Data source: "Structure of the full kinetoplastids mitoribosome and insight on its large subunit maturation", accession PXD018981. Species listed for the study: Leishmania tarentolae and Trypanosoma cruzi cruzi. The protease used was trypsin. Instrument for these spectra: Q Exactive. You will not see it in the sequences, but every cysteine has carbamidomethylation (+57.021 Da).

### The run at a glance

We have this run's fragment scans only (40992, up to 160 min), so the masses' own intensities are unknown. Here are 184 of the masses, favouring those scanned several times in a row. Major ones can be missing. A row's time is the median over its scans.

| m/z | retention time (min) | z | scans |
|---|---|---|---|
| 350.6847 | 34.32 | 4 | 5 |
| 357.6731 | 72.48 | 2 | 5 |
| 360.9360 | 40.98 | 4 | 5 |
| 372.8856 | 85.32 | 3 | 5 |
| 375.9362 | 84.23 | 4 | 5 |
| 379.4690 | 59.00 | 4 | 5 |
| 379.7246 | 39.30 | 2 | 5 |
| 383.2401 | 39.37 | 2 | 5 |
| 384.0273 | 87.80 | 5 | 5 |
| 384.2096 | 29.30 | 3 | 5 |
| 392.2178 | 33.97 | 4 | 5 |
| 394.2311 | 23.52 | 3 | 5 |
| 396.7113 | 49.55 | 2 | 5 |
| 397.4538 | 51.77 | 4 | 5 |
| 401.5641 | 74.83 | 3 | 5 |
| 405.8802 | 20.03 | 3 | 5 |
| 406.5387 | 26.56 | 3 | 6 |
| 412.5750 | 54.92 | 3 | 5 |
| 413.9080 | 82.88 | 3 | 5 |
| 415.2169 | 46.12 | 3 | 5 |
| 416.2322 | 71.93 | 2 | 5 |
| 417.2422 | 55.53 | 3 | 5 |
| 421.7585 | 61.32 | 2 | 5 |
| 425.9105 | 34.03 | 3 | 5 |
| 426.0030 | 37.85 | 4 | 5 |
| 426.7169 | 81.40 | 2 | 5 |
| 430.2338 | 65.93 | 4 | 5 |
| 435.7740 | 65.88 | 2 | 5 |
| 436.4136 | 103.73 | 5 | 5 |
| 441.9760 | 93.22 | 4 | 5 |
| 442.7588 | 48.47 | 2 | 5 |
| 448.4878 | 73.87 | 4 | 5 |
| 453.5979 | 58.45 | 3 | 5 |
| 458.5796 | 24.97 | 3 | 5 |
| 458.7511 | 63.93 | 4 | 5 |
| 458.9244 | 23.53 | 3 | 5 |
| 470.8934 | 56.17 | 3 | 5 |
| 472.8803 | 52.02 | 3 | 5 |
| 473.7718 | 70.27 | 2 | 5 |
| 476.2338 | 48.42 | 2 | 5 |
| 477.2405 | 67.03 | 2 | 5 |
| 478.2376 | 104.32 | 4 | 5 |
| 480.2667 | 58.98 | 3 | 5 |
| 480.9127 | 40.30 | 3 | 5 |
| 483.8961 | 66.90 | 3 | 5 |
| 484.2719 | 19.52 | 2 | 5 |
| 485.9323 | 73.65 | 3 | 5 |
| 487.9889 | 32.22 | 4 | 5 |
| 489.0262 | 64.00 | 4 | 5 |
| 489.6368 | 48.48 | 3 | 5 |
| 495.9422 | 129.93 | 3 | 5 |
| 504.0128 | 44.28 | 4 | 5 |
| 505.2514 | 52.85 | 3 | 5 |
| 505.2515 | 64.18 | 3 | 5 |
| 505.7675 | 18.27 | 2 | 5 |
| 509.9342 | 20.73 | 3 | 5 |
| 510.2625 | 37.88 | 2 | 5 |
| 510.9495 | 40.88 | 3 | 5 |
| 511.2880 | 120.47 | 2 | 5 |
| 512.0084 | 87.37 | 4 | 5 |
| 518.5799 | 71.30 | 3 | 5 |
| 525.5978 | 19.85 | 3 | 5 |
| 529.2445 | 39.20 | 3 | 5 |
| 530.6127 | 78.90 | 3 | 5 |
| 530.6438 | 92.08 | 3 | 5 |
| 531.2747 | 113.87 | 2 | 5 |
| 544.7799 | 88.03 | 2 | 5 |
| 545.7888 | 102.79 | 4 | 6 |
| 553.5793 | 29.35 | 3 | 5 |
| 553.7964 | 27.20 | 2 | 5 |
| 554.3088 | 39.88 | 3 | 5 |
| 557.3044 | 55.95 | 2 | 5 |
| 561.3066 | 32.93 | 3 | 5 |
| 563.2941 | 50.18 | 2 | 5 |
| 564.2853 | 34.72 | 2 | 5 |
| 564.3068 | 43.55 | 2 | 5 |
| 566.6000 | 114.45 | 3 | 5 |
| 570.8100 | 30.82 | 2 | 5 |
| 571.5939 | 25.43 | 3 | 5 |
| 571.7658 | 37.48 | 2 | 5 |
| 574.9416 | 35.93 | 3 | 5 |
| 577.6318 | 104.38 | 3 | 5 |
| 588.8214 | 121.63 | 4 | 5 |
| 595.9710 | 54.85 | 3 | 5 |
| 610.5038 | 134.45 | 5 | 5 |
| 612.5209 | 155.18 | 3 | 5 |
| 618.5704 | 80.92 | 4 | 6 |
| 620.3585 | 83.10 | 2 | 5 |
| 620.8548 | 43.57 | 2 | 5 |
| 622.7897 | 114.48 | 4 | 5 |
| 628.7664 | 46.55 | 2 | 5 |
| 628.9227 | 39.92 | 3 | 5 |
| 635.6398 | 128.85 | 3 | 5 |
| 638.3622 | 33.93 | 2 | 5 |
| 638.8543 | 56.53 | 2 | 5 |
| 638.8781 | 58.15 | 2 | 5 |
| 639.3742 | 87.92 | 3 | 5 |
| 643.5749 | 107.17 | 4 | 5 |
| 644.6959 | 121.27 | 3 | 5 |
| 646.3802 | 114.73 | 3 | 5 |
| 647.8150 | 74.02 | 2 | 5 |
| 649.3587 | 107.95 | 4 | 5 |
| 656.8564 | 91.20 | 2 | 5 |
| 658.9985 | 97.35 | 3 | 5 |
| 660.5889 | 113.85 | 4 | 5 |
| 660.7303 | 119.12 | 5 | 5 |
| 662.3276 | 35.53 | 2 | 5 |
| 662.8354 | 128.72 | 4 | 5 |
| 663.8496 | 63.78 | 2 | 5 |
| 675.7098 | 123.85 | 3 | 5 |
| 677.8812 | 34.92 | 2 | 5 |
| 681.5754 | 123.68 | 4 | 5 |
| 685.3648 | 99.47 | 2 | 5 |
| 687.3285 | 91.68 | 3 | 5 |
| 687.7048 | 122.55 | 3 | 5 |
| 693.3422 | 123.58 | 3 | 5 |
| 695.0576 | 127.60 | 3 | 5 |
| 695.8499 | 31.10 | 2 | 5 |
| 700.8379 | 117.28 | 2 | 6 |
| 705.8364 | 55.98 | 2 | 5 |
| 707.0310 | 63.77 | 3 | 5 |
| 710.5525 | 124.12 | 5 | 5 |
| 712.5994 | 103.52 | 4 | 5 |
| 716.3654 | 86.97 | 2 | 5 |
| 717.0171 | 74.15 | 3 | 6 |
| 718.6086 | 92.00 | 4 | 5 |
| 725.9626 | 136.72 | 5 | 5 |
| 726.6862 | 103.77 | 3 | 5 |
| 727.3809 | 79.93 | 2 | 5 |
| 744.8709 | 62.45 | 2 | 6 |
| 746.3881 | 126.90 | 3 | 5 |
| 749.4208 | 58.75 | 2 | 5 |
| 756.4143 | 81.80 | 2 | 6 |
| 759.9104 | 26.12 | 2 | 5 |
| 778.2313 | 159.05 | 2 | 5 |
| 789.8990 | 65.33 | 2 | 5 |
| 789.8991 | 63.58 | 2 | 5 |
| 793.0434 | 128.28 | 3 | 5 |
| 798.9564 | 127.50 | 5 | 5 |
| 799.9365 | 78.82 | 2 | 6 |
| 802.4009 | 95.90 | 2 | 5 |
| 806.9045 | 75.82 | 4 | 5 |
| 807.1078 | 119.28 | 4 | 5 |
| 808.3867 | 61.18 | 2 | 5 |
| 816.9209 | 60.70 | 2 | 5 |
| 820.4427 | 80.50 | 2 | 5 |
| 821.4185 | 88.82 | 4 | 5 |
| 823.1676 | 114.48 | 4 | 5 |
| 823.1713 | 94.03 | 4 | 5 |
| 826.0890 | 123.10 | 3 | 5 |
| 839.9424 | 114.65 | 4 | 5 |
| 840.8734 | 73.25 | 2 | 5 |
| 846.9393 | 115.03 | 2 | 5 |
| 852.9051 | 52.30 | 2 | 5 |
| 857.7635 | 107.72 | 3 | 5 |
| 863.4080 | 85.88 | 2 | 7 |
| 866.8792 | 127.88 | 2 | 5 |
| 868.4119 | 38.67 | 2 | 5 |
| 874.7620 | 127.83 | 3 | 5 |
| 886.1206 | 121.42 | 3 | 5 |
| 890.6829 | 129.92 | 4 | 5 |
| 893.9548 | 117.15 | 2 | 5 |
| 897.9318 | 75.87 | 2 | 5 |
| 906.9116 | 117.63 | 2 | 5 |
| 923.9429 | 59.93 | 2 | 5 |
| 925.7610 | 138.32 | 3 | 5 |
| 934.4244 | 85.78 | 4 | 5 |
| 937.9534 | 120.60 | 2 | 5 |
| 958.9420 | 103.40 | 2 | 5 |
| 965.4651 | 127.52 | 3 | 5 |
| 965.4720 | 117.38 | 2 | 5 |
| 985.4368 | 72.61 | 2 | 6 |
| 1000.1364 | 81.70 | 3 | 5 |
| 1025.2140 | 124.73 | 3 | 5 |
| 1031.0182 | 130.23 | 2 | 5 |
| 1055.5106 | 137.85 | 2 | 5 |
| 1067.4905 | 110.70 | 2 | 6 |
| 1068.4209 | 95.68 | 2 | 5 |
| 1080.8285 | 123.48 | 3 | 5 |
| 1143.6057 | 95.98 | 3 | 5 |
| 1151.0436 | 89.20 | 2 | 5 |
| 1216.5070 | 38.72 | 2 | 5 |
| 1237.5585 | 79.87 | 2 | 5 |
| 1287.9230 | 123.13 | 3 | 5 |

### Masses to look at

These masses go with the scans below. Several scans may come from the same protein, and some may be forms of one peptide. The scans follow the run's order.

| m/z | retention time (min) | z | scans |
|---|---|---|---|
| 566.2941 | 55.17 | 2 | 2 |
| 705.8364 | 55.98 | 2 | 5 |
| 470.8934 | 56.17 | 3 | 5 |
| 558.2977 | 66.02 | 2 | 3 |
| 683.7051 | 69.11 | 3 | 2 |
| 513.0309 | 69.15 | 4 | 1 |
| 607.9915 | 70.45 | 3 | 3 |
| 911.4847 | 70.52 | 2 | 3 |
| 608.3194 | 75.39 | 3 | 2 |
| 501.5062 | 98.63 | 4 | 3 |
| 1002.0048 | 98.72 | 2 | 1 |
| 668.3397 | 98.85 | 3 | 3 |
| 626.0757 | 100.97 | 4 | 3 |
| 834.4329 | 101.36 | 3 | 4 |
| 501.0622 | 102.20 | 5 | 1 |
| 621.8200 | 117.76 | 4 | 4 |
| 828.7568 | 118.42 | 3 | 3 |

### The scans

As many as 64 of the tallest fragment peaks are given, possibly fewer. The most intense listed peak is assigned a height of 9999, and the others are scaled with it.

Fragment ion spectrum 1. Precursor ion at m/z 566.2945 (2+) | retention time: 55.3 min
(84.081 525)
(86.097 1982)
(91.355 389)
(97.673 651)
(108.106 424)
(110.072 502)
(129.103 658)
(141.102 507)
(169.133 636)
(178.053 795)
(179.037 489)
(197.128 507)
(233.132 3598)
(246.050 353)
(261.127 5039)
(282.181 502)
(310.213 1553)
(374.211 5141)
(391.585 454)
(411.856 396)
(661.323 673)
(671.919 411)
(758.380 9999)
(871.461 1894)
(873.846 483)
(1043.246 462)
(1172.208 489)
ID: M(ox)LLPSSQSPR (strong, 90%)
Source protein: Phosphatidylethanolamine-binding protein (LtaPh_3218800, A0A640KQW7)
Identified fragments: y(6) at 661.323 | y(7) +P at 758.380 | y(8) +L at 871.461 | b(2) +M(ox)L at 261.127 | b(3) +L at 374.211 | b(2)-CH4SO at 197.128 | b(3)-CH4SO at 310.213 | a(2) at 233.132 | imm L/I at 86.097

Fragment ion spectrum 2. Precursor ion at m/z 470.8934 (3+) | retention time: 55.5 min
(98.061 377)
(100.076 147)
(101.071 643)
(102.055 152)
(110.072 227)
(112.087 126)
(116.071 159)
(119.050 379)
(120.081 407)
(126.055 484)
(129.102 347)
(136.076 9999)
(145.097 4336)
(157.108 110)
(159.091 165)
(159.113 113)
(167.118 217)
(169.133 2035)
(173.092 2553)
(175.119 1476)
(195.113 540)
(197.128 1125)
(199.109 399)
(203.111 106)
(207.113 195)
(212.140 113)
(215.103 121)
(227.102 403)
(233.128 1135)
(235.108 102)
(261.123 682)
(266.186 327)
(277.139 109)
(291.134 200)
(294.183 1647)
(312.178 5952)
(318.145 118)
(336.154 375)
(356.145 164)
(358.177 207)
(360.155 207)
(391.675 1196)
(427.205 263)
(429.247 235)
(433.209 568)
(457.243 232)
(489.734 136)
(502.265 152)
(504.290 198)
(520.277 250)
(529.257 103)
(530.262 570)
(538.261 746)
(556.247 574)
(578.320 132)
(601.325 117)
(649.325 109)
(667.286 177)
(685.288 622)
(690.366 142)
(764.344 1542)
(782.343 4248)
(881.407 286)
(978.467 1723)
ID: TAYPPVPEEDHR (very strong, 99%)
Source protein: Phosphatidylethanolamine-binding protein (LtaPh_3218800, A0A640KQW7)
Identified fragments: y(1) +R at 175.119 | y(2) +H at 312.178 | y(3) +D at 427.205 | y(4) +E at 556.247 | y(5) +E at 685.288 | y(6) +P at 782.343 | y(6)++ at 391.675 | y(7) +V at 881.407 | y(8) +P at 978.467 | y(8)++ at 489.734 | y(9)++ +P at 538.261 | b(2) +TA at 173.092 | b(3) +Y at 336.154 | b(4) +P at 433.209 | b(5) +P at 530.262 | y(1)-H2O at 157.108 | y(5)-H2O at 667.286 | y(9)-H2O++ at 529.257 | b(3)-H2O at 318.145 | a(2) at 145.097 | a(5) at 502.265 | internal PP-CO at 167.118 | internal PV-CO at 169.133 | internal PP at 195.113 | internal PV at 197.128 | internal PE-CO at 199.109 | internal AY-CO at 207.113 | internal PE at 227.102 | internal YP-CO at 233.128 | internal AY at 235.108 | internal YP at 261.123 | internal PPV at 294.183 | internal PEE at 356.145 | internal YPP at 358.177 | internal YPPV at 457.243 | internal PPVPE at 520.277 | imm E at 102.055 | imm H at 110.072 | imm R-NH3 at 112.087 | imm Y at 136.076

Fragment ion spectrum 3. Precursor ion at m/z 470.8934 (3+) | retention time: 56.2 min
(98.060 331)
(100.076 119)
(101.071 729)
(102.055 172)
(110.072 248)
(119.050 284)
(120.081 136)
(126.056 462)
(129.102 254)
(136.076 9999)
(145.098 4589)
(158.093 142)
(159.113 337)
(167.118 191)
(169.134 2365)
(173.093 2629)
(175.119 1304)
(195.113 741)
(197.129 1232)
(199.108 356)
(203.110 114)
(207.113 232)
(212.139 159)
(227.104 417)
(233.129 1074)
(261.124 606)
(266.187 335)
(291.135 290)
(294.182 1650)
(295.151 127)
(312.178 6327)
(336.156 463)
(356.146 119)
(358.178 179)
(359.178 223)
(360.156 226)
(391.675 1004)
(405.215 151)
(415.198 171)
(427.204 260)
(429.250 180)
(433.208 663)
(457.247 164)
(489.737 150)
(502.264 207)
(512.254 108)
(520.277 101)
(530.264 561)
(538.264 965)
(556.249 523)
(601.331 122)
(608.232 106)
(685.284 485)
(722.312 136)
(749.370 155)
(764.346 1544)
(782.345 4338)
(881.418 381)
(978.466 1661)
The same precursor as scan 2. Shared peaks include that scan's y(4), y(5), y(6), y(6)++, y(7), y(8), y(8)++ and y(9)++.
ID: TAYPPVPEEDHR (very strong, 99%)
Source protein: Phosphatidylethanolamine-binding protein (LtaPh_3218800, A0A640KQW7)
Identified fragments: y(1) +R at 175.119 | y(2) +H at 312.178 | y(3) +D at 427.204 | y(4) +E at 556.249 | y(5) +E at 685.284 | y(6) +P at 782.345 | y(6)++ at 391.675 | y(7) +V at 881.418 | y(8) +P at 978.466 | y(8)++ at 489.737 | y(9)++ +P at 538.264 | y(9)+++ at 359.178 | b(2) +TA at 173.093 | b(3) +Y at 336.156 | b(4) +P at 433.208 | b(5) +P at 530.264 | y(1)-NH3 at 158.093 | y(2)-NH3 at 295.151 | b(4)-H2O at 415.198 | b(5)-H2O at 512.254 | a(2) at 145.098 | a(4) at 405.215 | a(5) at 502.264 | internal PP-CO at 167.118 | internal PV-CO at 169.134 | internal PP at 195.113 | internal PV at 197.129 | internal PE-CO at 199.108 | internal PE at 227.104 | internal YP-CO at 233.129 | internal YP at 261.124 | internal PPV at 294.182 | internal PEE at 356.146 | internal YPP at 358.178 | internal YPPV at 457.247 | internal PPVPE at 520.277 | internal PEEDH at 608.232 | imm E at 102.055 | imm H at 110.072 | imm Y at 136.076

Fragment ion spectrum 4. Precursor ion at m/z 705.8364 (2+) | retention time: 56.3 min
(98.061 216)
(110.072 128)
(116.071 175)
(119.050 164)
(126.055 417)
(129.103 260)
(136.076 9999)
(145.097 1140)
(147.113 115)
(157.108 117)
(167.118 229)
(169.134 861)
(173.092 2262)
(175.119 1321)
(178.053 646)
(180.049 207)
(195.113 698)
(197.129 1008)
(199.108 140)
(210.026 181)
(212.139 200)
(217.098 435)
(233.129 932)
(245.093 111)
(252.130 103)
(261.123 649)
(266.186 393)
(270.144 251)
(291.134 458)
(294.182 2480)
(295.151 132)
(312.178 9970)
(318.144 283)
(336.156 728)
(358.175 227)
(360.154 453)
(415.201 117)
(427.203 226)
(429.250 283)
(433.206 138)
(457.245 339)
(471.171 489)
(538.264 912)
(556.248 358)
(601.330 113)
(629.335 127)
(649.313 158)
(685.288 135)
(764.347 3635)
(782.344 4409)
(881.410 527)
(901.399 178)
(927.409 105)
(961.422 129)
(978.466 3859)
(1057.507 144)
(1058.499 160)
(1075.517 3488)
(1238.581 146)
The same neutral mass as scan 2, in a different charge state. The peaks in common include that scan's y(2), y(3), y(4), y(5), y(6), y(7), y(8) and y(9)++.
ID: TAYPPVPEEDHR (very strong, 99%)
Source protein: Phosphatidylethanolamine-binding protein (LtaPh_3218800, A0A640KQW7)
Identified fragments: y(1) +R at 175.119 | y(2) +H at 312.178 | y(3) +D at 427.203 | y(4) +E at 556.248 | y(5) +E at 685.288 | y(6) +P at 782.344 | y(7) +V at 881.410 | y(8) +P at 978.466 | y(9) +P at 1075.517 | y(9)++ at 538.264 | y(10) +Y at 1238.581 | b(2) +TA at 173.092 | b(3) +Y at 336.156 | b(4) +P at 433.206 | b(6) +PV at 629.335 | y(1)-H2O at 157.108 | y(2)-NH3 at 295.151 | y(9)-H2O at 1057.507 | y(9)-NH3 at 1058.499 | b(3)-H2O at 318.144 | b(4)-H2O at 415.201 | a(2) at 145.097 | internal PP-CO at 167.118 | internal PV-CO at 169.134 | internal PP at 195.113 | internal PV at 197.129 | internal YP-CO at 233.129 | internal YP at 261.123 | internal PPV at 294.182 | internal YPP at 358.175 | internal YPPV at 457.245 | internal PEED at 471.171 | imm H at 110.072 | imm Y at 136.076

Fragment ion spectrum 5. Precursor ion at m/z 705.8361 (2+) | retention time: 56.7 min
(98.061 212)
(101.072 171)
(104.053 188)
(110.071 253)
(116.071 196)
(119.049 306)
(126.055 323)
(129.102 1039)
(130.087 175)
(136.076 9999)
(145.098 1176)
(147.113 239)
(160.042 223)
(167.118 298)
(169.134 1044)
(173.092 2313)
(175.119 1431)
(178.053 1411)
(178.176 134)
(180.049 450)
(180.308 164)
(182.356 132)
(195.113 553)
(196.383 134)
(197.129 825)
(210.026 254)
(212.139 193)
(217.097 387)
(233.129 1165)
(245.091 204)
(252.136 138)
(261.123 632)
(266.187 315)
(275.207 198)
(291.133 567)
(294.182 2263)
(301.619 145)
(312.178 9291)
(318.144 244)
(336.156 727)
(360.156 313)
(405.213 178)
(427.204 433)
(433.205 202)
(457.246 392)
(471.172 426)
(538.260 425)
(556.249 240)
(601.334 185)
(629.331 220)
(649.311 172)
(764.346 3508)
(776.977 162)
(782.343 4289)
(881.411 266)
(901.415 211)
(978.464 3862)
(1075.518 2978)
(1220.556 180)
Same precursor as scan 4 and at about the same time. The peaks in common include that scan's y(2), y(3), y(4), y(6), y(7), y(8), y(9) and y(9)++.
ID: TAYPPVPEEDHR (very strong, 99%)
Source protein: Phosphatidylethanolamine-binding protein (LtaPh_3218800, A0A640KQW7)
Identified fragments: y(1) +R at 175.119 | y(2) +H at 312.178 | y(3) +D at 427.204 | y(4) +E at 556.249 | y(6) +PE at 782.343 | y(7) +V at 881.411 | y(8) +P at 978.464 | y(9) +P at 1075.518 | y(9)++ at 538.260 | b(2) +TA at 173.092 | b(3) +Y at 336.156 | b(4) +P at 433.205 | b(6) +PV at 629.331 | b(3)-H2O at 318.144 | a(2) at 145.098 | a(4) at 405.213 | a(6) at 601.334 | internal PP-CO at 167.118 | internal PV-CO at 169.134 | internal PP at 195.113 | internal PV at 197.129 | internal YP-CO at 233.129 | internal YP at 261.123 | internal PPV at 294.182 | internal YPPV at 457.246 | internal PEED at 471.172 | imm H at 110.071 | imm Y at 136.076

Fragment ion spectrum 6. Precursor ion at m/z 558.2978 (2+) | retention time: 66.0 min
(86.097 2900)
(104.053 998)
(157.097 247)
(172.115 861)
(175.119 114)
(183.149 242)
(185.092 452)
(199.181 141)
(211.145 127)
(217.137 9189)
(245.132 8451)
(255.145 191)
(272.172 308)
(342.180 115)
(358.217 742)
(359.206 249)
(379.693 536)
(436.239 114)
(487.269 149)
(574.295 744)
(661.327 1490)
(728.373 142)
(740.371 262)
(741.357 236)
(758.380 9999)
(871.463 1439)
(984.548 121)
Compared with scan 1, the neutral mass is about 15.99 Da lighter. Recurring here: scan 1's y(6), y(7) and y(8). Moved by the same mass: scan 1's b(2) to 245.132, b(3) to 358.217.
ID: MLLPSSQSPR (very strong, 99%)
Source protein: Phosphatidylethanolamine-binding protein (LtaPh_3218800, A0A640KQW7)
Identified fragments: y(1) +R at 175.119 | y(2) +P at 272.172 | y(3) +S at 359.206 | y(5) +SQ at 574.295 | y(6) +S at 661.327 | y(7) +P at 758.380 | y(7)++ at 379.693 | y(8) +L at 871.463 | y(8)++ at 436.239 | y(9) +L at 984.548 | b(2) +ML at 245.132 | b(3) +L at 358.217 | y(2)-NH3 at 255.145 | y(3)-NH3 at 342.180 | y(7)-NH3 at 741.357 | b(7)-NH3 at 740.371 | a(2) at 217.137 | internal PS-CO at 157.097 | internal LP-CO at 183.149 | internal PS at 185.092 | internal LP at 211.145 | imm L/I at 86.097 | imm M at 104.053

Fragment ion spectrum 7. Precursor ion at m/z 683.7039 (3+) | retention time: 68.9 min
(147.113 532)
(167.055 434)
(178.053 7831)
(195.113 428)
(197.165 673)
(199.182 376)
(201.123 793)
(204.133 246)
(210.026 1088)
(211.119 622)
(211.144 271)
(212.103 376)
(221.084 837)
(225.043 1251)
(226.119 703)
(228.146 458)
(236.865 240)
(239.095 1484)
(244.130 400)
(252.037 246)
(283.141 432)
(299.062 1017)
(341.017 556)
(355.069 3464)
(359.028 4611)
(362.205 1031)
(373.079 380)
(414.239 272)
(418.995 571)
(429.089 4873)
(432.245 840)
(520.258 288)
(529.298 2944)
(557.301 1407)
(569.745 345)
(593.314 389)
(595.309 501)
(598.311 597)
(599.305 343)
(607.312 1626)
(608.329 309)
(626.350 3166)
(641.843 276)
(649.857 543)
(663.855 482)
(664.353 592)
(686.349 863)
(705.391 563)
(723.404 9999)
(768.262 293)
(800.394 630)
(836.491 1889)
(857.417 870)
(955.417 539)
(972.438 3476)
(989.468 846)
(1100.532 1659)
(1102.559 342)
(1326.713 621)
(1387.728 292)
ID: ARLTDENGDKILPPPPSTK (very strong, 99%)
Source protein: Phosphatidylethanolamine-binding protein (LtaPh_3218800, A0A640KQW7)
Identified fragments: y(1) +K at 147.113 | y(4) +PST at 432.245 | y(5) +P at 529.298 | y(6) +P at 626.350 | y(7) +P at 723.404 | y(7)++ at 362.205 | y(8) +L at 836.491 | b(2) +AR at 228.146 | b(5) +LTD at 557.301 | b(6) +E at 686.349 | b(7) +N at 800.394 | b(8) +G at 857.417 | b(9) +D at 972.438 | b(10) +K at 1100.532 | b(11)++ +I at 607.312 | b(12) +L at 1326.713 | b(12)++ at 663.855 | y(4)-H2O at 414.239 | y(7)-H2O at 705.391 | b(2)-NH3 at 211.119 | b(9)-NH3 at 955.417 | b(11)-H2O++ at 598.311 | internal PP at 195.113 | internal LP at 211.144 | internal DK at 244.130 | b(12)++ M+1 at 664.353

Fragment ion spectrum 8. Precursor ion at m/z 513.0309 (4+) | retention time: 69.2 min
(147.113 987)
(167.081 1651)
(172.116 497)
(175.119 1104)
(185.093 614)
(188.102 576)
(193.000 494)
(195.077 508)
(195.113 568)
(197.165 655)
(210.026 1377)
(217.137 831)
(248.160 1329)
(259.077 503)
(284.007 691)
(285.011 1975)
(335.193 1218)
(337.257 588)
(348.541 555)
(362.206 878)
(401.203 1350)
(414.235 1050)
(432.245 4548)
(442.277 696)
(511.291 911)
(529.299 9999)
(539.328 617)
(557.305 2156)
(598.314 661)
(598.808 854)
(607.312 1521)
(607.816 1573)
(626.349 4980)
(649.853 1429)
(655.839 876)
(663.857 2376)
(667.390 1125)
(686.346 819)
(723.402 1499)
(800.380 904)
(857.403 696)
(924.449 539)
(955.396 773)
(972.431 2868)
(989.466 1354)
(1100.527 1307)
Same neutral mass as scan 7, at another charge and at about the same time. Recurring here: that scan's b(11)++, b(12)++, y(1), y(4), y(5), y(6), y(7) and y(7)++.
ID: ARLTDENGDKILPPPPSTK (very strong, 99%)
Source protein: Phosphatidylethanolamine-binding protein (LtaPh_3218800, A0A640KQW7)
Identified fragments: y(1) +K at 147.113 | y(2) +T at 248.160 | y(3) +S at 335.193 | y(4) +P at 432.245 | y(5) +P at 529.299 | y(6) +P at 626.349 | y(7) +P at 723.402 | y(7)++ at 362.206 | b(4) at 442.277 | b(5) +D at 557.305 | b(6) +E at 686.346 | b(7) +N at 800.380 | b(8) +G at 857.403 | b(9) +D at 972.431 | b(10) +K at 1100.527 | b(11)++ +I at 607.312 | b(12)++ +L at 663.857 | y(4)-H2O at 414.235 | y(5)-H2O at 511.291 | b(11)-H2O++ at 598.314 | internal PS-H2O at 167.081 | internal PS at 185.093 | internal PP at 195.113 | b(11)++ M+1 at 607.816

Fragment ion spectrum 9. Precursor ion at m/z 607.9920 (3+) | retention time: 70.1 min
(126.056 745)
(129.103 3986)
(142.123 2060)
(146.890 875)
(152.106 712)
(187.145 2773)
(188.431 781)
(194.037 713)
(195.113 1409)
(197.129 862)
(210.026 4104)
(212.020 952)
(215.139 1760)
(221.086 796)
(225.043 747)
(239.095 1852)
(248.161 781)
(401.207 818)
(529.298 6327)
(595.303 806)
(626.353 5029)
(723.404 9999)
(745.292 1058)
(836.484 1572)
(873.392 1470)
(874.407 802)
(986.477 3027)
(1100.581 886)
Relative to scan 7, this peptide measures about 227.14 Da lighter. The peaks in common include that scan's y(5), y(6), y(7) and y(8). Moved by the same mass: that scan's b(9) to 745.292 (b(7) here), b(10) to 873.392 (b(8) here).
ID: LTDENGDKILPPPPSTK (very strong, 99%)
Source protein: Phosphatidylethanolamine-binding protein (LtaPh_3218800, A0A640KQW7)
Identified fragments: y(2) +TK at 248.161 | y(5) +PPS at 529.298 | y(6) +P at 626.353 | y(7) +P at 723.404 | y(8) +L at 836.484 | b(2) +LT at 215.139 | b(7) at 745.292 | b(8) +K at 873.392 | b(9) +I at 986.477 | y(1)-H2O at 129.103 | b(2)-H2O at 197.129 | a(2) at 187.145 | internal PP at 195.113

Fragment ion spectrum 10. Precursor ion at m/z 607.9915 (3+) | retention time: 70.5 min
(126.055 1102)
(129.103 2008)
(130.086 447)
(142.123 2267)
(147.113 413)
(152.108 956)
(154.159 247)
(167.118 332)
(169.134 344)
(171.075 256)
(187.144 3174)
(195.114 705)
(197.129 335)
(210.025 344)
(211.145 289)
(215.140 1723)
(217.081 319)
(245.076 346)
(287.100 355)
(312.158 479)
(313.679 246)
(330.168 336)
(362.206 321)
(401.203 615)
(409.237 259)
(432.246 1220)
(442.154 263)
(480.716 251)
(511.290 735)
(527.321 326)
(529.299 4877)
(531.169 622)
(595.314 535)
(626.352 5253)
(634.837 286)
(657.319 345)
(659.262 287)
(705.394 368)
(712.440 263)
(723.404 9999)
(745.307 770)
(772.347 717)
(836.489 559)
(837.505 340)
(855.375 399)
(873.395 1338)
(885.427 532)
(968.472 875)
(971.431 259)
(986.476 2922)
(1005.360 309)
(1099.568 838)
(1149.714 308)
Same precursor as scan 9 and at about the same time. Recurring here: that scan's b(2), b(7), b(8), b(9), y(5), y(6), y(7) and y(8).
ID: LTDENGDKILPPPPSTK (very strong, 99%)
Source protein: Phosphatidylethanolamine-binding protein (LtaPh_3218800, A0A640KQW7)
Identified fragments: y(1) +K at 147.113 | y(4) +PST at 432.246 | y(5) +P at 529.299 | y(6) +P at 626.352 | y(6)++ at 313.679 | y(7) +P at 723.404 | y(7)++ at 362.206 | y(8) +L at 836.489 | b(2) +LT at 215.140 | b(3) +D at 330.168 | b(7) at 745.307 | b(8) +K at 873.395 | b(9) +I at 986.476 | b(10) +L at 1099.568 | y(1)-H2O at 129.103 | y(1)-NH3 at 130.086 | y(5)-H2O at 511.290 | y(7)-H2O at 705.394 | b(2)-H2O at 197.129 | b(3)-H2O at 312.158 | b(9)-H2O at 968.472 | a(2) at 187.144 | internal PP-CO at 167.118 | internal PP at 195.114 | internal LP at 211.145 | internal TD at 217.081 | internal DE at 245.076 | internal NGD at 287.100

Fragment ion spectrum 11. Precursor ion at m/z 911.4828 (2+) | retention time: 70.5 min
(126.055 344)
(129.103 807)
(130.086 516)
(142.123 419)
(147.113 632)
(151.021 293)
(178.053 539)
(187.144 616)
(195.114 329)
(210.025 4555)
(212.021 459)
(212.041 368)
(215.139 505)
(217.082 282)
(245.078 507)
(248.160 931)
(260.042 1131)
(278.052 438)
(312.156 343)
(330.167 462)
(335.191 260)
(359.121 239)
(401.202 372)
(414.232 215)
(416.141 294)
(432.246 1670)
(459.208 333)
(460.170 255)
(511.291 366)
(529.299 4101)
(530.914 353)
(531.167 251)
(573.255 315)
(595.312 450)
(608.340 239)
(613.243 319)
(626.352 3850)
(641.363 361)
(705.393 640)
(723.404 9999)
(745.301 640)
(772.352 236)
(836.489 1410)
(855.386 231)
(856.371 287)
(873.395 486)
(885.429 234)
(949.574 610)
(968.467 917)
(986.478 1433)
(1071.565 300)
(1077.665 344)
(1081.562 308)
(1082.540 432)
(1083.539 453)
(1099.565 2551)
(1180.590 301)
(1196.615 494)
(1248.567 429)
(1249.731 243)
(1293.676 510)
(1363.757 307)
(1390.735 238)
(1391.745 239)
Same neutral mass as scan 10, in a different charge state and at about the same time. Shared peaks include that scan's b(9), b(10), y(1), y(4), y(5), y(6), y(7) and y(8).
ID: LTDENGDKILPPPPSTK (very strong, 99%)
Source protein: Phosphatidylethanolamine-binding protein (LtaPh_3218800, A0A640KQW7)
Identified fragments: y(1) +K at 147.113 | y(2) +T at 248.160 | y(3) +S at 335.191 | y(4) +P at 432.246 | y(5) +P at 529.299 | y(6) +P at 626.352 | y(7) +P at 723.404 | y(8) +L at 836.489 | y(9) +I at 949.574 | y(10) +K at 1077.665 | y(13) +NGD at 1363.757 | b(2) +LT at 215.139 | b(3) +D at 330.167 | b(4) +E at 459.208 | b(5) +N at 573.255 | b(7) +GD at 745.301 | b(8) +K at 873.395 | b(9) +I at 986.478 | b(10) +L at 1099.565 | b(11) +P at 1196.615 | b(12) +P at 1293.676 | b(13) +P at 1390.735 | y(1)-H2O at 129.103 | y(1)-NH3 at 130.086 | y(4)-H2O at 414.232 | y(5)-H2O at 511.291 | y(6)-H2O at 608.340 | y(7)-H2O at 705.393 | b(3)-H2O at 312.156 | b(6)-NH3 at 613.243 | b(8)-H2O at 855.386 | b(8)-NH3 at 856.371 | b(9)-H2O at 968.467 | b(10)-H2O at 1081.562 | b(10)-NH3 at 1082.540 | a(2) at 187.144 | a(10) at 1071.565 | internal PP at 195.114 | internal TD at 217.082 | internal DE at 245.078 | internal DEN at 359.121 | internal DENG at 416.141 | internal TDEN at 460.170 | b(10)-NH3 M+1 at 1083.539 | b(13) M+1 at 1391.745

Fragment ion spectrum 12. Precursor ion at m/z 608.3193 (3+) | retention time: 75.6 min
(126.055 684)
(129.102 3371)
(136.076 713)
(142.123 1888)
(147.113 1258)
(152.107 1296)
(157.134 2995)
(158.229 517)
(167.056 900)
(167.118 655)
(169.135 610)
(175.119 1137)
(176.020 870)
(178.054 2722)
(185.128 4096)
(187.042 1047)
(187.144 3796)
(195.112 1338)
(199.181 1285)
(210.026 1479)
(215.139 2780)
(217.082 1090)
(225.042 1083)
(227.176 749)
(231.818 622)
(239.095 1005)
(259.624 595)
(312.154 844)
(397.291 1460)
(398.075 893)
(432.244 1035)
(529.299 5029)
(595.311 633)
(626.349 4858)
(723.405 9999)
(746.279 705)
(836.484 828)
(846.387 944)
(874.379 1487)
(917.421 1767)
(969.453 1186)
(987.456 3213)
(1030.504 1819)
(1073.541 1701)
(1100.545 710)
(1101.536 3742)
Relative to scan 9, the neutral mass is about 0.98 Da heavier. Shared peaks include that scan's b(2), y(5), y(6), y(7) and y(8). Shifted by that mass: scan 9's b(7) to 746.279, b(8) to 874.379, b(9) to 987.456.
ID: LTDEN(deam)GDKILPPPPSTK (strong, 90%)
Source protein: Phosphatidylethanolamine-binding protein (LtaPh_3218800, A0A640KQW7)
Identified fragments: y(1) +K at 147.113 | y(4) +PST at 432.244 | y(5) +P at 529.299 | y(6) +P at 626.349 | y(7) +P at 723.405 | y(8) +L at 836.484 | b(2) +LT at 215.139 | b(7) at 746.279 | b(8) +K at 874.379 | b(9) +I at 987.456 | b(10) +L at 1100.545 | y(1)-H2O at 129.102 | b(3)-H2O at 312.154 | b(9)-H2O at 969.453 | a(2) at 187.144 | a(8) at 846.387 | internal PP-CO at 167.118 | internal PP at 195.112 | internal IL-CO at 199.181 | internal TD at 217.082 | internal IL at 227.176

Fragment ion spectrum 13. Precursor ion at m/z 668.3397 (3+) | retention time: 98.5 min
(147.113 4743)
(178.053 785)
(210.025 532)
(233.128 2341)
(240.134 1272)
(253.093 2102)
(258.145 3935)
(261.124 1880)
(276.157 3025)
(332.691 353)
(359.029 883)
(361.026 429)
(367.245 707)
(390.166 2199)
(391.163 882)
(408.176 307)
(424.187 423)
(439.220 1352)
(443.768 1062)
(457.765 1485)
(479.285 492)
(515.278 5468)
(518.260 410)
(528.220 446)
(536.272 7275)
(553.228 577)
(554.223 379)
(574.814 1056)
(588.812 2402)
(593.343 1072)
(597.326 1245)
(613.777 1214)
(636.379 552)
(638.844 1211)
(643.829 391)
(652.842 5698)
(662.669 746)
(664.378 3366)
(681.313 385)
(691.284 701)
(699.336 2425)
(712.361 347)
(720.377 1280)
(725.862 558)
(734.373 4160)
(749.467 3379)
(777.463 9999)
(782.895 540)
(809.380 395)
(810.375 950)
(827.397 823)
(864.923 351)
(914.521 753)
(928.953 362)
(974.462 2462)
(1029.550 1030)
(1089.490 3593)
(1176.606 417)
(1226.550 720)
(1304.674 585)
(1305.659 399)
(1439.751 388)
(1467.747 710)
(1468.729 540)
ID: LPRPEALHDFQYPYEK (very strong, 99%)
Source protein: Phosphatidylethanolamine-binding protein (LtaPh_3218800, A0A640KQW7)
Identified fragments: y(1) +K at 147.113 | y(2) +E at 276.157 | y(3) +Y at 439.220 | y(4) +P at 536.272 | y(5) +Y at 699.336 | y(6) +Q at 827.397 | y(7) +F at 974.462 | y(8) +D at 1089.490 | y(9) +H at 1226.550 | y(9)++ at 613.777 | b(3) +LPR at 367.245 | b(5) +PE at 593.343 | b(6) +A at 664.378 | b(6)++ at 332.691 | b(7) +L at 777.463 | b(8) +H at 914.521 | b(8)++ at 457.765 | b(9) +D at 1029.550 | b(9)++ at 515.278 | b(10)++ +F at 588.812 | b(11) +Q at 1304.674 | b(11)++ at 652.842 | b(12) +Y at 1467.747 | b(12)++ at 734.373 | b(13)++ +P at 782.895 | b(15)++ +YE at 928.953 | y(2)-H2O at 258.145 | y(4)-H2O at 518.260 | y(6)-H2O at 809.380 | y(6)-NH3 at 810.375 | b(12)-NH3++ at 725.862 | a(7) at 749.467 | a(12) at 1439.751 | parent-NH3+++ at 662.669 | internal YP-CO at 233.128 | internal HD at 253.093 | internal YP at 261.124 | internal PYE at 390.166 | internal DFQ at 391.163 | internal YPY at 424.187 | internal HDFQ at 528.220 | internal YPYE at 553.228 | internal DFQY at 554.223

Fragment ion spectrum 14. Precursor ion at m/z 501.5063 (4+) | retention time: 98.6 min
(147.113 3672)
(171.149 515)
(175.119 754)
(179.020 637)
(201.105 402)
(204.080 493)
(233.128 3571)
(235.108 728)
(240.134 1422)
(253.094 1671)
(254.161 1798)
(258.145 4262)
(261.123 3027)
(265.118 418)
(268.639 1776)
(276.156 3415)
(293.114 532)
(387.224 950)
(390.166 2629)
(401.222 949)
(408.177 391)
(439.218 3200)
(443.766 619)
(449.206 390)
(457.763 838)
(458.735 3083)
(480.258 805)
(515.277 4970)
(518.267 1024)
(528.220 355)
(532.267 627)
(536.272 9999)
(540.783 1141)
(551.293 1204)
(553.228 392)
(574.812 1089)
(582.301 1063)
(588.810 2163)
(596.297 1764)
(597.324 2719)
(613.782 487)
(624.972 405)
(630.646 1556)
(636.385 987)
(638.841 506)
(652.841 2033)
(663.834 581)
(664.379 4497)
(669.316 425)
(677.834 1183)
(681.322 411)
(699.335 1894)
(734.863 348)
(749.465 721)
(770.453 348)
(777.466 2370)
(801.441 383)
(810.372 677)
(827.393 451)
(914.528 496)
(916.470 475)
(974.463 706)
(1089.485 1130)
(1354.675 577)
Same neutral mass as scan 13, at another charge and at about the same time. Recurring here: that scan's y(2), y(3), y(4), y(5), y(6), y(7), y(8) and y(9)++.
ID: LPRPEALHDFQYPYEK (very strong, 99%)
Source protein: Phosphatidylethanolamine-binding protein (LtaPh_3218800, A0A640KQW7)
Identified fragments: y(1) +K at 147.113 | y(2) +E at 276.156 | y(3) +Y at 439.218 | y(4) +P at 536.272 | y(4)++ at 268.639 | y(5) +Y at 699.335 | y(6) +Q at 827.393 | y(7) +F at 974.463 | y(8) +D at 1089.485 | y(9)++ +H at 613.782 | y(15)+++ at 630.646 | b(6) at 664.379 | b(7) +L at 777.466 | b(8) +H at 914.528 | b(8)++ at 457.763 | b(9)++ +D at 515.277 | b(10)++ +F at 588.810 | b(11)++ +Q at 652.841 | y(2)-H2O at 258.145 | y(5)-H2O at 681.322 | y(6)-NH3 at 810.372 | b(3)-H2O++ at 175.119 | a(6) at 636.385 | a(7) at 749.465 | internal YP-CO at 233.128 | internal HD at 253.094 | internal PR at 254.161 | internal YP at 261.123 | internal YE-CO at 265.118 | internal YE at 293.114 | internal PYE at 390.166 | internal PRPE at 480.258 | internal HDFQ at 528.220 | internal PRPEA at 551.293 | internal YPYE at 553.228

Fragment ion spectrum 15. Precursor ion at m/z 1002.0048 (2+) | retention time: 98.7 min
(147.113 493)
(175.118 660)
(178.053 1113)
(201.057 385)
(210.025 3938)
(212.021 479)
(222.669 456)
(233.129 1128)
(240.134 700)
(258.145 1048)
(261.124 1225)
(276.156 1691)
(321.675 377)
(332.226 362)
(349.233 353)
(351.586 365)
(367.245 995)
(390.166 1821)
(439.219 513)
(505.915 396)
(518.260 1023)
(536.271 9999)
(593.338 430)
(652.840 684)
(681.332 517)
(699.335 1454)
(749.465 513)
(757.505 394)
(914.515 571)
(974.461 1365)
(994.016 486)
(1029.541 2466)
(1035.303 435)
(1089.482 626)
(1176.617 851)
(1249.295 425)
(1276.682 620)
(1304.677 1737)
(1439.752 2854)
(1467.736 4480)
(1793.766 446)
Same neutral mass as scan 14, at another charge and at about the same time. Shared peaks include scan 14's b(11)++, y(1), y(2), y(3), y(4), y(5), y(7) and y(8).
ID: LPRPEALHDFQYPYEK (very strong, 99%)
Source protein: Phosphatidylethanolamine-binding protein (LtaPh_3218800, A0A640KQW7)
Identified fragments: y(1) +K at 147.113 | y(2) +E at 276.156 | y(3) +Y at 439.219 | y(4) +P at 536.271 | y(5) +Y at 699.335 | y(7) +FQ at 974.461 | y(8) +D at 1089.482 | b(3) +LPR at 367.245 | b(5) +PE at 593.338 | b(8) +ALH at 914.515 | b(9) +D at 1029.541 | b(10) +F at 1176.617 | b(11) +Q at 1304.677 | b(11)++ at 652.840 | b(12) +Y at 1467.736 | y(2)-H2O at 258.145 | y(4)-H2O at 518.260 | y(5)-H2O at 681.332 | b(3)-H2O at 349.233 | a(11) at 1276.682 | internal YP-CO at 233.129 | internal YP at 261.124 | internal PYE at 390.166

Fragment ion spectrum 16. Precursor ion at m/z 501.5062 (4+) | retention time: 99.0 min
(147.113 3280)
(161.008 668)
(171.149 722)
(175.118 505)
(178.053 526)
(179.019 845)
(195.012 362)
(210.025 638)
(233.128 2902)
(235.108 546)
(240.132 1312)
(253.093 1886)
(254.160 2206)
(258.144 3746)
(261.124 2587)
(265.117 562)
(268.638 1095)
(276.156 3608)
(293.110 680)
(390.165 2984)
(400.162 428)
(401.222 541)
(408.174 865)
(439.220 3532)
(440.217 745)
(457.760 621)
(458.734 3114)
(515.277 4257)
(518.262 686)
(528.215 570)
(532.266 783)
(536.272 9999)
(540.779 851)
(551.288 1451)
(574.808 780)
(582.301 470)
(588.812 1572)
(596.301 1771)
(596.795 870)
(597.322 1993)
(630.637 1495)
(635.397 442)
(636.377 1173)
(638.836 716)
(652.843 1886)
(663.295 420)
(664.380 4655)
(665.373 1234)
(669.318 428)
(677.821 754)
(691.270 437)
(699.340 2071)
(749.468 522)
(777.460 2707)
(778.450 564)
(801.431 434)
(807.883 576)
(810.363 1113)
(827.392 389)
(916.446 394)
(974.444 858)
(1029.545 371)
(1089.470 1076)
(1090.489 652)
Same precursor as scan 14 and at about the same time. Shared peaks include scan 14's y(1), y(2), y(3), y(4), y(4)++, y(5), y(6) and y(15)+++.
ID: LPRPEALHDFQYPYEK (very strong, 99%)
Source protein: Phosphatidylethanolamine-binding protein (LtaPh_3218800, A0A640KQW7)
Identified fragments: y(1) +K at 147.113 | y(2) +E at 276.156 | y(3) +Y at 439.220 | y(4) +P at 536.272 | y(4)++ at 268.638 | y(5) +Y at 699.340 | y(6) +Q at 827.392 | y(15)+++ at 630.637 | b(6) at 664.380 | b(7) +L at 777.460 | b(8)++ +H at 457.760 | b(9) +D at 1029.545 | b(9)++ at 515.277 | b(10)++ +F at 588.812 | b(11)++ +Q at 652.843 | y(2)-H2O at 258.144 | y(4)-H2O at 518.262 | y(6)-NH3 at 810.363 | b(3)-H2O++ at 175.118 | a(7) at 749.468 | internal YP-CO at 233.128 | internal HD at 253.093 | internal PR at 254.160 | internal YP at 261.124 | internal YE-CO at 265.117 | internal YE at 293.110 | internal PYE at 390.165 | internal HDF at 400.162

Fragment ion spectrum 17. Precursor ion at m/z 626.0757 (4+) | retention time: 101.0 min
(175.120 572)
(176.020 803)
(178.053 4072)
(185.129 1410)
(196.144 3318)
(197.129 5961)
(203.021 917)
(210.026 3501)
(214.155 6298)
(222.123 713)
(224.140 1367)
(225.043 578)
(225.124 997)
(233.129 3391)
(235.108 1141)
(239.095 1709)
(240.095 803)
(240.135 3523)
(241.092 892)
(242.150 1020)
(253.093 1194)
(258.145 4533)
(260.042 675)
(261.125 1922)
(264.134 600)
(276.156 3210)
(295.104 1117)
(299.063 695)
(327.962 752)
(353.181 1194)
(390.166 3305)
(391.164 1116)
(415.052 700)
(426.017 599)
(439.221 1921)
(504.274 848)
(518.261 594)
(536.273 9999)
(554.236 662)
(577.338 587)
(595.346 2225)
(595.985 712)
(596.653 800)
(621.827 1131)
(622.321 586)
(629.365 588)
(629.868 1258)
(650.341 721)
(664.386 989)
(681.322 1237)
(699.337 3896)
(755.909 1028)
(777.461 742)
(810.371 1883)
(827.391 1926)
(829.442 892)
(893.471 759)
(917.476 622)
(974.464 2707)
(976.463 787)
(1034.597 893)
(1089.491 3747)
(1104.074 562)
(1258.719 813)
Compared with scan 13, the neutral mass is about 498.28 Da heavier. Recurring here: that scan's y(2), y(3), y(4), y(5), y(6), y(7) and y(8).
ID: QIEKLPRPEALHDFQYPYEK (strong, 90%)
Source protein: Phosphatidylethanolamine-binding protein (LtaPh_3218800, A0A640KQW7)
Identified fragments: y(2) +EK at 276.156 | y(3) +Y at 439.221 | y(4) +P at 536.273 | y(5) +Y at 699.337 | y(6) +Q at 827.391 | y(7) +F at 974.464 | y(8) +D at 1089.491 | b(2) +QI at 242.150 | y(2)-H2O at 258.145 | y(4)-H2O at 518.261 | y(5)-H2O at 681.322 | y(6)-NH3 at 810.371 | b(2)-H2O at 224.140 | b(2)-NH3 at 225.124 | b(3)-H2O at 353.181 | b(5)-NH3 at 595.346 | b(11)-NH3 at 1258.719 | b(11)-H2O++ at 629.365 | b(11)-NH3++ at 629.868 | b(13)-NH3++ at 755.909 | b(14)-NH3++ at 829.442 | b(15)-NH3++ at 893.471 | a(2) at 214.155 | parent-NH3++++ at 621.827 | internal AL at 185.129 | internal YP-CO at 233.129 | internal HD at 253.093 | internal YP at 261.125 | internal PYE at 390.166 | internal DFQ at 391.164

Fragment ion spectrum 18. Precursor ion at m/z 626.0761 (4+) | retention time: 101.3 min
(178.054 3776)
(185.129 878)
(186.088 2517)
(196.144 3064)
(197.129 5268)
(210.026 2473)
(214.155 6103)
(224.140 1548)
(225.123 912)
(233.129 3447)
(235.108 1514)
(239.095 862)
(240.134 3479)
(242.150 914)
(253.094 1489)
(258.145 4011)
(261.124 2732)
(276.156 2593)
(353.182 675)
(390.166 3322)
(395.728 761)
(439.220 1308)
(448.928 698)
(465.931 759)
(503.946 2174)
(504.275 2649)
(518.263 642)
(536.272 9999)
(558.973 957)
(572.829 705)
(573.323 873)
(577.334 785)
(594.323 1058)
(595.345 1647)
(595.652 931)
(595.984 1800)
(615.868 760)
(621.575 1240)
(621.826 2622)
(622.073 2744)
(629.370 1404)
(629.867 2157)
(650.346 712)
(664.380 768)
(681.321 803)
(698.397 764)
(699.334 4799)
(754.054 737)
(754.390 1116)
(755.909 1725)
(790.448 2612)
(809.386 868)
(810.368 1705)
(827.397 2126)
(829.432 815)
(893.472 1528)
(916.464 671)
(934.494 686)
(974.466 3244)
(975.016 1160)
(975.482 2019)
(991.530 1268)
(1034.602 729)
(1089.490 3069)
The same precursor as scan 17 and at about the same time. The peaks in common include scan 17's b(2), y(2), y(3), y(4), y(5), y(6), y(7) and y(8).
ID: QIEKLPRPEALHDFQYPYEK (strong, 90%)
Source protein: Phosphatidylethanolamine-binding protein (LtaPh_3218800, A0A640KQW7)
Identified fragments: y(2) +EK at 276.156 | y(3) +Y at 439.220 | y(4) +P at 536.272 | y(5) +Y at 699.334 | y(6) +Q at 827.397 | y(7) +F at 974.466 | y(8) +D at 1089.490 | y(18)+++ at 754.054 | b(2) +QI at 242.150 | b(14)+++ at 558.973 | y(2)-H2O at 258.145 | y(4)-H2O at 518.263 | y(5)-H2O at 681.321 | y(6)-H2O at 809.386 | y(6)-NH3 at 810.368 | b(2)-H2O at 224.140 | b(2)-NH3 at 225.123 | b(3)-H2O at 353.182 | b(5)-NH3 at 595.345 | b(10)-H2O++ at 572.829 | b(10)-NH3++ at 573.323 | b(11)-H2O++ at 629.370 | b(11)-NH3++ at 629.867 | b(12)-NH3++ at 698.397 | b(13)-NH3++ at 755.909 | b(14)-NH3++ at 829.432 | b(15)-NH3++ at 893.472 | a(2) at 214.155 | parent-H2O++++ at 621.575 | parent-NH3++++ at 621.826 | internal AL at 185.129 | internal YP-CO at 233.129 | internal HD at 253.094 | internal YP at 261.124 | internal PYE at 390.166 | internal PRPEAL at 664.380 | parent-NH3++++ M+1 at 622.073 | y(18)+++ M+1 at 754.390

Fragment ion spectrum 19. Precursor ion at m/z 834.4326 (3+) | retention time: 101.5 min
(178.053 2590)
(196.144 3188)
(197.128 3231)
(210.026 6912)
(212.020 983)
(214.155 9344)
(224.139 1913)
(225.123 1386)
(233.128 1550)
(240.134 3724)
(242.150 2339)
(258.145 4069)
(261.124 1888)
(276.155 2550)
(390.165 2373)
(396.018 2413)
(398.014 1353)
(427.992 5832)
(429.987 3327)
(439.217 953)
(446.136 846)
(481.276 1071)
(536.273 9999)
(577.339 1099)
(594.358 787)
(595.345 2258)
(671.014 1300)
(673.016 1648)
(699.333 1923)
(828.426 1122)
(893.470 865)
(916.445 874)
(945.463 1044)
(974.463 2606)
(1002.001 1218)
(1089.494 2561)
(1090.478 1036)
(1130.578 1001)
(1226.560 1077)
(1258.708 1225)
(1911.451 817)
Same neutral mass as scan 18, in a different charge state and at about the same time. Recurring here: scan 18's b(2), y(2), y(3), y(4), y(5), y(7) and y(8).
ID: QIEKLPRPEALHDFQYPYEK (very strong, 99%)
Source protein: Phosphatidylethanolamine-binding protein (LtaPh_3218800, A0A640KQW7)
Identified fragments: y(2) +EK at 276.155 | y(3) +Y at 439.217 | y(4) +P at 536.273 | y(5) +Y at 699.333 | y(7) +FQ at 974.463 | y(8) +D at 1089.494 | y(9) +H at 1226.560 | y(15)++ at 945.463 | y(16)++ +L at 1002.001 | y(18)++ +EK at 1130.578 | b(2) +QI at 242.150 | y(2)-H2O at 258.145 | b(2)-H2O at 224.139 | b(2)-NH3 at 225.123 | b(4)-H2O at 481.276 | b(5)-H2O at 594.358 | b(5)-NH3 at 595.345 | b(11)-NH3 at 1258.708 | b(15)-NH3++ at 893.470 | a(2) at 214.155 | parent-H2O+++ at 828.426 | internal YP-CO at 233.128 | internal YP at 261.124 | internal PYE at 390.165

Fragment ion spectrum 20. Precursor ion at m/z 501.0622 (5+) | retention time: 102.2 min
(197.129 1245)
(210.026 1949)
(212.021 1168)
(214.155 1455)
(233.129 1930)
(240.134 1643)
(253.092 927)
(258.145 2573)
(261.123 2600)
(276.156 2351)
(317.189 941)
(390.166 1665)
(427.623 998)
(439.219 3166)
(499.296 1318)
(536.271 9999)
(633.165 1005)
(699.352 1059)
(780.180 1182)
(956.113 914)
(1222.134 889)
Same neutral mass as scan 18, in a different charge state. Shared peaks include scan 18's y(2), y(3) and y(4).
ID: QIEKLPRPEALHDFQYPYEK (weak, 60%)
Source protein: Phosphatidylethanolamine-binding protein (LtaPh_3218800, A0A640KQW7), if the peptide is right
Identified fragments: y(2) +EK at 276.156 | y(3) +Y at 439.219 | y(4) +P at 536.271 | b(4) at 499.296 | y(2)-H2O at 258.145 | a(2) at 214.155 | internal YP-CO at 233.129 | internal HD at 253.092 | internal YP at 261.123 | internal PYE at 390.166

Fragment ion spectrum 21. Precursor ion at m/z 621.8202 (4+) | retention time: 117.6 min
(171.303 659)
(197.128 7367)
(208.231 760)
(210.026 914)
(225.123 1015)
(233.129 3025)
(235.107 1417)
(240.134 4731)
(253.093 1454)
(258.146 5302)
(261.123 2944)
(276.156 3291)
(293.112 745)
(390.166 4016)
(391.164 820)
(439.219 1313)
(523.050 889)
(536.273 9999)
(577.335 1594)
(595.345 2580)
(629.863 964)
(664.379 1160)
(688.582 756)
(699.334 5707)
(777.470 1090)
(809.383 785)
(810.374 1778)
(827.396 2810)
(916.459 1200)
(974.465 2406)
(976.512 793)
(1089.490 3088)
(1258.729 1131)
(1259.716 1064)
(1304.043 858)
Against scan 17, the neutral mass is about 17.02 Da lighter. Shared peaks include that scan's y(2), y(3), y(4), y(5), y(6), y(7) and y(8). Shifted by that mass: that scan's b(2) to 225.123.
ID: (pyro)-QIEKLPRPEALHDFQYPYEK (very strong, 99%)
Source protein: Phosphatidylethanolamine-binding protein (LtaPh_3218800, A0A640KQW7)
Identified fragments: y(2) +EK at 276.156 | y(3) +Y at 439.219 | y(4) +P at 536.273 | y(5) +Y at 699.334 | y(6) +Q at 827.396 | y(7) +F at 974.465 | y(8) +D at 1089.490 | b(2) +(pyro)-QI at 225.123 | b(5) +EKL at 595.345 | b(11) at 1258.729 | b(11)++ at 629.863 | y(2)-H2O at 258.146 | y(6)-H2O at 809.383 | y(6)-NH3 at 810.374 | b(5)-H2O at 577.335 | a(2) at 197.128 | internal YP-CO at 233.129 | internal HD at 253.093 | internal YP at 261.123 | internal YE at 293.112 | internal PYE at 390.166 | internal DFQ at 391.164 | internal PRPEAL at 664.379

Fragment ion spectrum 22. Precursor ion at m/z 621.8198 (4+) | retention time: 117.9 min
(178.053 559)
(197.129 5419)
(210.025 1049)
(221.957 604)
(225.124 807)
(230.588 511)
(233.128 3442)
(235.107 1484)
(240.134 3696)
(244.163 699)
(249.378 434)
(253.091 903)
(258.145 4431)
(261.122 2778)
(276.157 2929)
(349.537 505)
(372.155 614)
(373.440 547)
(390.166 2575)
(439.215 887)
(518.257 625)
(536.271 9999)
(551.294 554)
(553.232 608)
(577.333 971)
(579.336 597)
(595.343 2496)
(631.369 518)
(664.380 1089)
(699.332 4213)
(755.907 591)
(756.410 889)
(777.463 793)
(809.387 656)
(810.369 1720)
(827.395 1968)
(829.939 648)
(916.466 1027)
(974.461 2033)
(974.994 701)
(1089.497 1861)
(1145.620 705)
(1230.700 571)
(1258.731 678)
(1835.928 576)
The same precursor as scan 21 and at about the same time. Shared peaks include that scan's b(11), y(2), y(3), y(4), y(5), y(6), y(7) and y(8).
ID: (pyro)-QIEKLPRPEALHDFQYPYEK (very strong, 99%)
Source protein: Phosphatidylethanolamine-binding protein (LtaPh_3218800, A0A640KQW7)
Identified fragments: y(2) +EK at 276.157 | y(3) +Y at 439.215 | y(4) +P at 536.271 | y(5) +Y at 699.332 | y(6) +Q at 827.395 | y(7) +F at 974.461 | y(8) +D at 1089.497 | b(2) +(pyro)-QI at 225.124 | b(5) +EKL at 595.343 | b(10) at 1145.620 | b(11) +L at 1258.731 | b(13)++ +HD at 755.907 | b(16)++ +FQY at 974.994 | y(2)-H2O at 258.145 | y(4)-H2O at 518.257 | y(6)-H2O at 809.387 | y(6)-NH3 at 810.369 | b(5)-H2O at 577.333 | a(2) at 197.129 | internal YP-CO at 233.128 | internal HD at 253.091 | internal YP at 261.122 | internal PYE-H2O at 372.155 | internal PYE at 390.166 | internal PRPEA at 551.294 | internal YPYE at 553.232 | internal PRPEAL at 664.380 | b(13)++ M+1 at 756.410

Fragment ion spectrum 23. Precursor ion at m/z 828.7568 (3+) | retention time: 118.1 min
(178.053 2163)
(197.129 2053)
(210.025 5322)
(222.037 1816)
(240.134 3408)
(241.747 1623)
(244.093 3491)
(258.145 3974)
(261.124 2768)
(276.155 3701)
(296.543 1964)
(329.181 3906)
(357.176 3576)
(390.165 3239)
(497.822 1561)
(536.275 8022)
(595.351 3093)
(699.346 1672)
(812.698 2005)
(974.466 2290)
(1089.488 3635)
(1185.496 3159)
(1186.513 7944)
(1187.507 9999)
The same neutral mass as scan 22, at another charge and at about the same time. Recurring here: scan 22's b(5), y(2), y(4), y(5), y(7) and y(8).
ID: (pyro)-QIEKLPRPEALHDFQYPYEK (strong, 90%)
Source protein: Phosphatidylethanolamine-binding protein (LtaPh_3218800, A0A640KQW7)
Identified fragments: y(2) +EK at 276.155 | y(4) +PY at 536.275 | y(5) +Y at 699.346 | y(7) +FQ at 974.466 | y(8) +D at 1089.488 | b(5) at 595.351 | y(2)-H2O at 258.145 | a(2) at 197.129 | internal PYE at 390.165

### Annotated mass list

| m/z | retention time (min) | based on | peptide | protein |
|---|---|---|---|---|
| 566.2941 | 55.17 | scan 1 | M(ox)LLPSSQSPR | Phosphatidylethanolamine-binding protein (A0A640KQW7) |
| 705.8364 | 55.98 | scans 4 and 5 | TAYPPVPEEDHR | Phosphatidylethanolamine-binding protein (A0A640KQW7) |
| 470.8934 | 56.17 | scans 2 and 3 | TAYPPVPEEDHR | Phosphatidylethanolamine-binding protein (A0A640KQW7) |
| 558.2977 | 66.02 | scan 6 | MLLPSSQSPR | Phosphatidylethanolamine-binding protein (A0A640KQW7) |
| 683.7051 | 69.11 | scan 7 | ARLTDENGDKILPPPPSTK | Phosphatidylethanolamine-binding protein (A0A640KQW7) |
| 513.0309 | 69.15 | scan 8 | ARLTDENGDKILPPPPSTK | Phosphatidylethanolamine-binding protein (A0A640KQW7) |
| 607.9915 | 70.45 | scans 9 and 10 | LTDENGDKILPPPPSTK | Phosphatidylethanolamine-binding protein (A0A640KQW7) |
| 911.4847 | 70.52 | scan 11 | LTDENGDKILPPPPSTK | Phosphatidylethanolamine-binding protein (A0A640KQW7) |
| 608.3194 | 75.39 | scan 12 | LTDEN(deam)GDKILPPPPSTK | Phosphatidylethanolamine-binding protein (A0A640KQW7) |
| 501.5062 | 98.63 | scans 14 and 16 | LPRPEALHDFQYPYEK | Phosphatidylethanolamine-binding protein (A0A640KQW7) |
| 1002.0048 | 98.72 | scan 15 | LPRPEALHDFQYPYEK | Phosphatidylethanolamine-binding protein (A0A640KQW7) |
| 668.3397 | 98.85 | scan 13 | LPRPEALHDFQYPYEK | Phosphatidylethanolamine-binding protein (A0A640KQW7) |
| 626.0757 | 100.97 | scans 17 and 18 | QIEKLPRPEALHDFQYPYEK | Phosphatidylethanolamine-binding protein (A0A640KQW7) |
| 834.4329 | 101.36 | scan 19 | QIEKLPRPEALHDFQYPYEK | Phosphatidylethanolamine-binding protein (A0A640KQW7) |
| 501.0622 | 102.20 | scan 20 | QIEKLPRPEALHDFQYPYEK (uncertain) | Phosphatidylethanolamine-binding protein (A0A640KQW7), if the peptide is right |
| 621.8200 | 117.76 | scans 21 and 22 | (pyro)-QIEKLPRPEALHDFQYPYEK | Phosphatidylethanolamine-binding protein (A0A640KQW7) |
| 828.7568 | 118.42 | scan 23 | (pyro)-QIEKLPRPEALHDFQYPYEK | Phosphatidylethanolamine-binding protein (A0A640KQW7) |

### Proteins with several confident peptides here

- Scans 1, 2, 3, 4, 5, 6, 7, 8, 9, 10, 11, 12, 13, 14, 15, 16, 17, 18, 19, 21, 22 and 23: 6 peptides of Phosphatidylethanolamine-binding protein (LtaPh_3218800, A0A640KQW7). These scans cover residues 105-124, 167-188 and 231-249 of its 565 residues. Scan 20 may belong here too.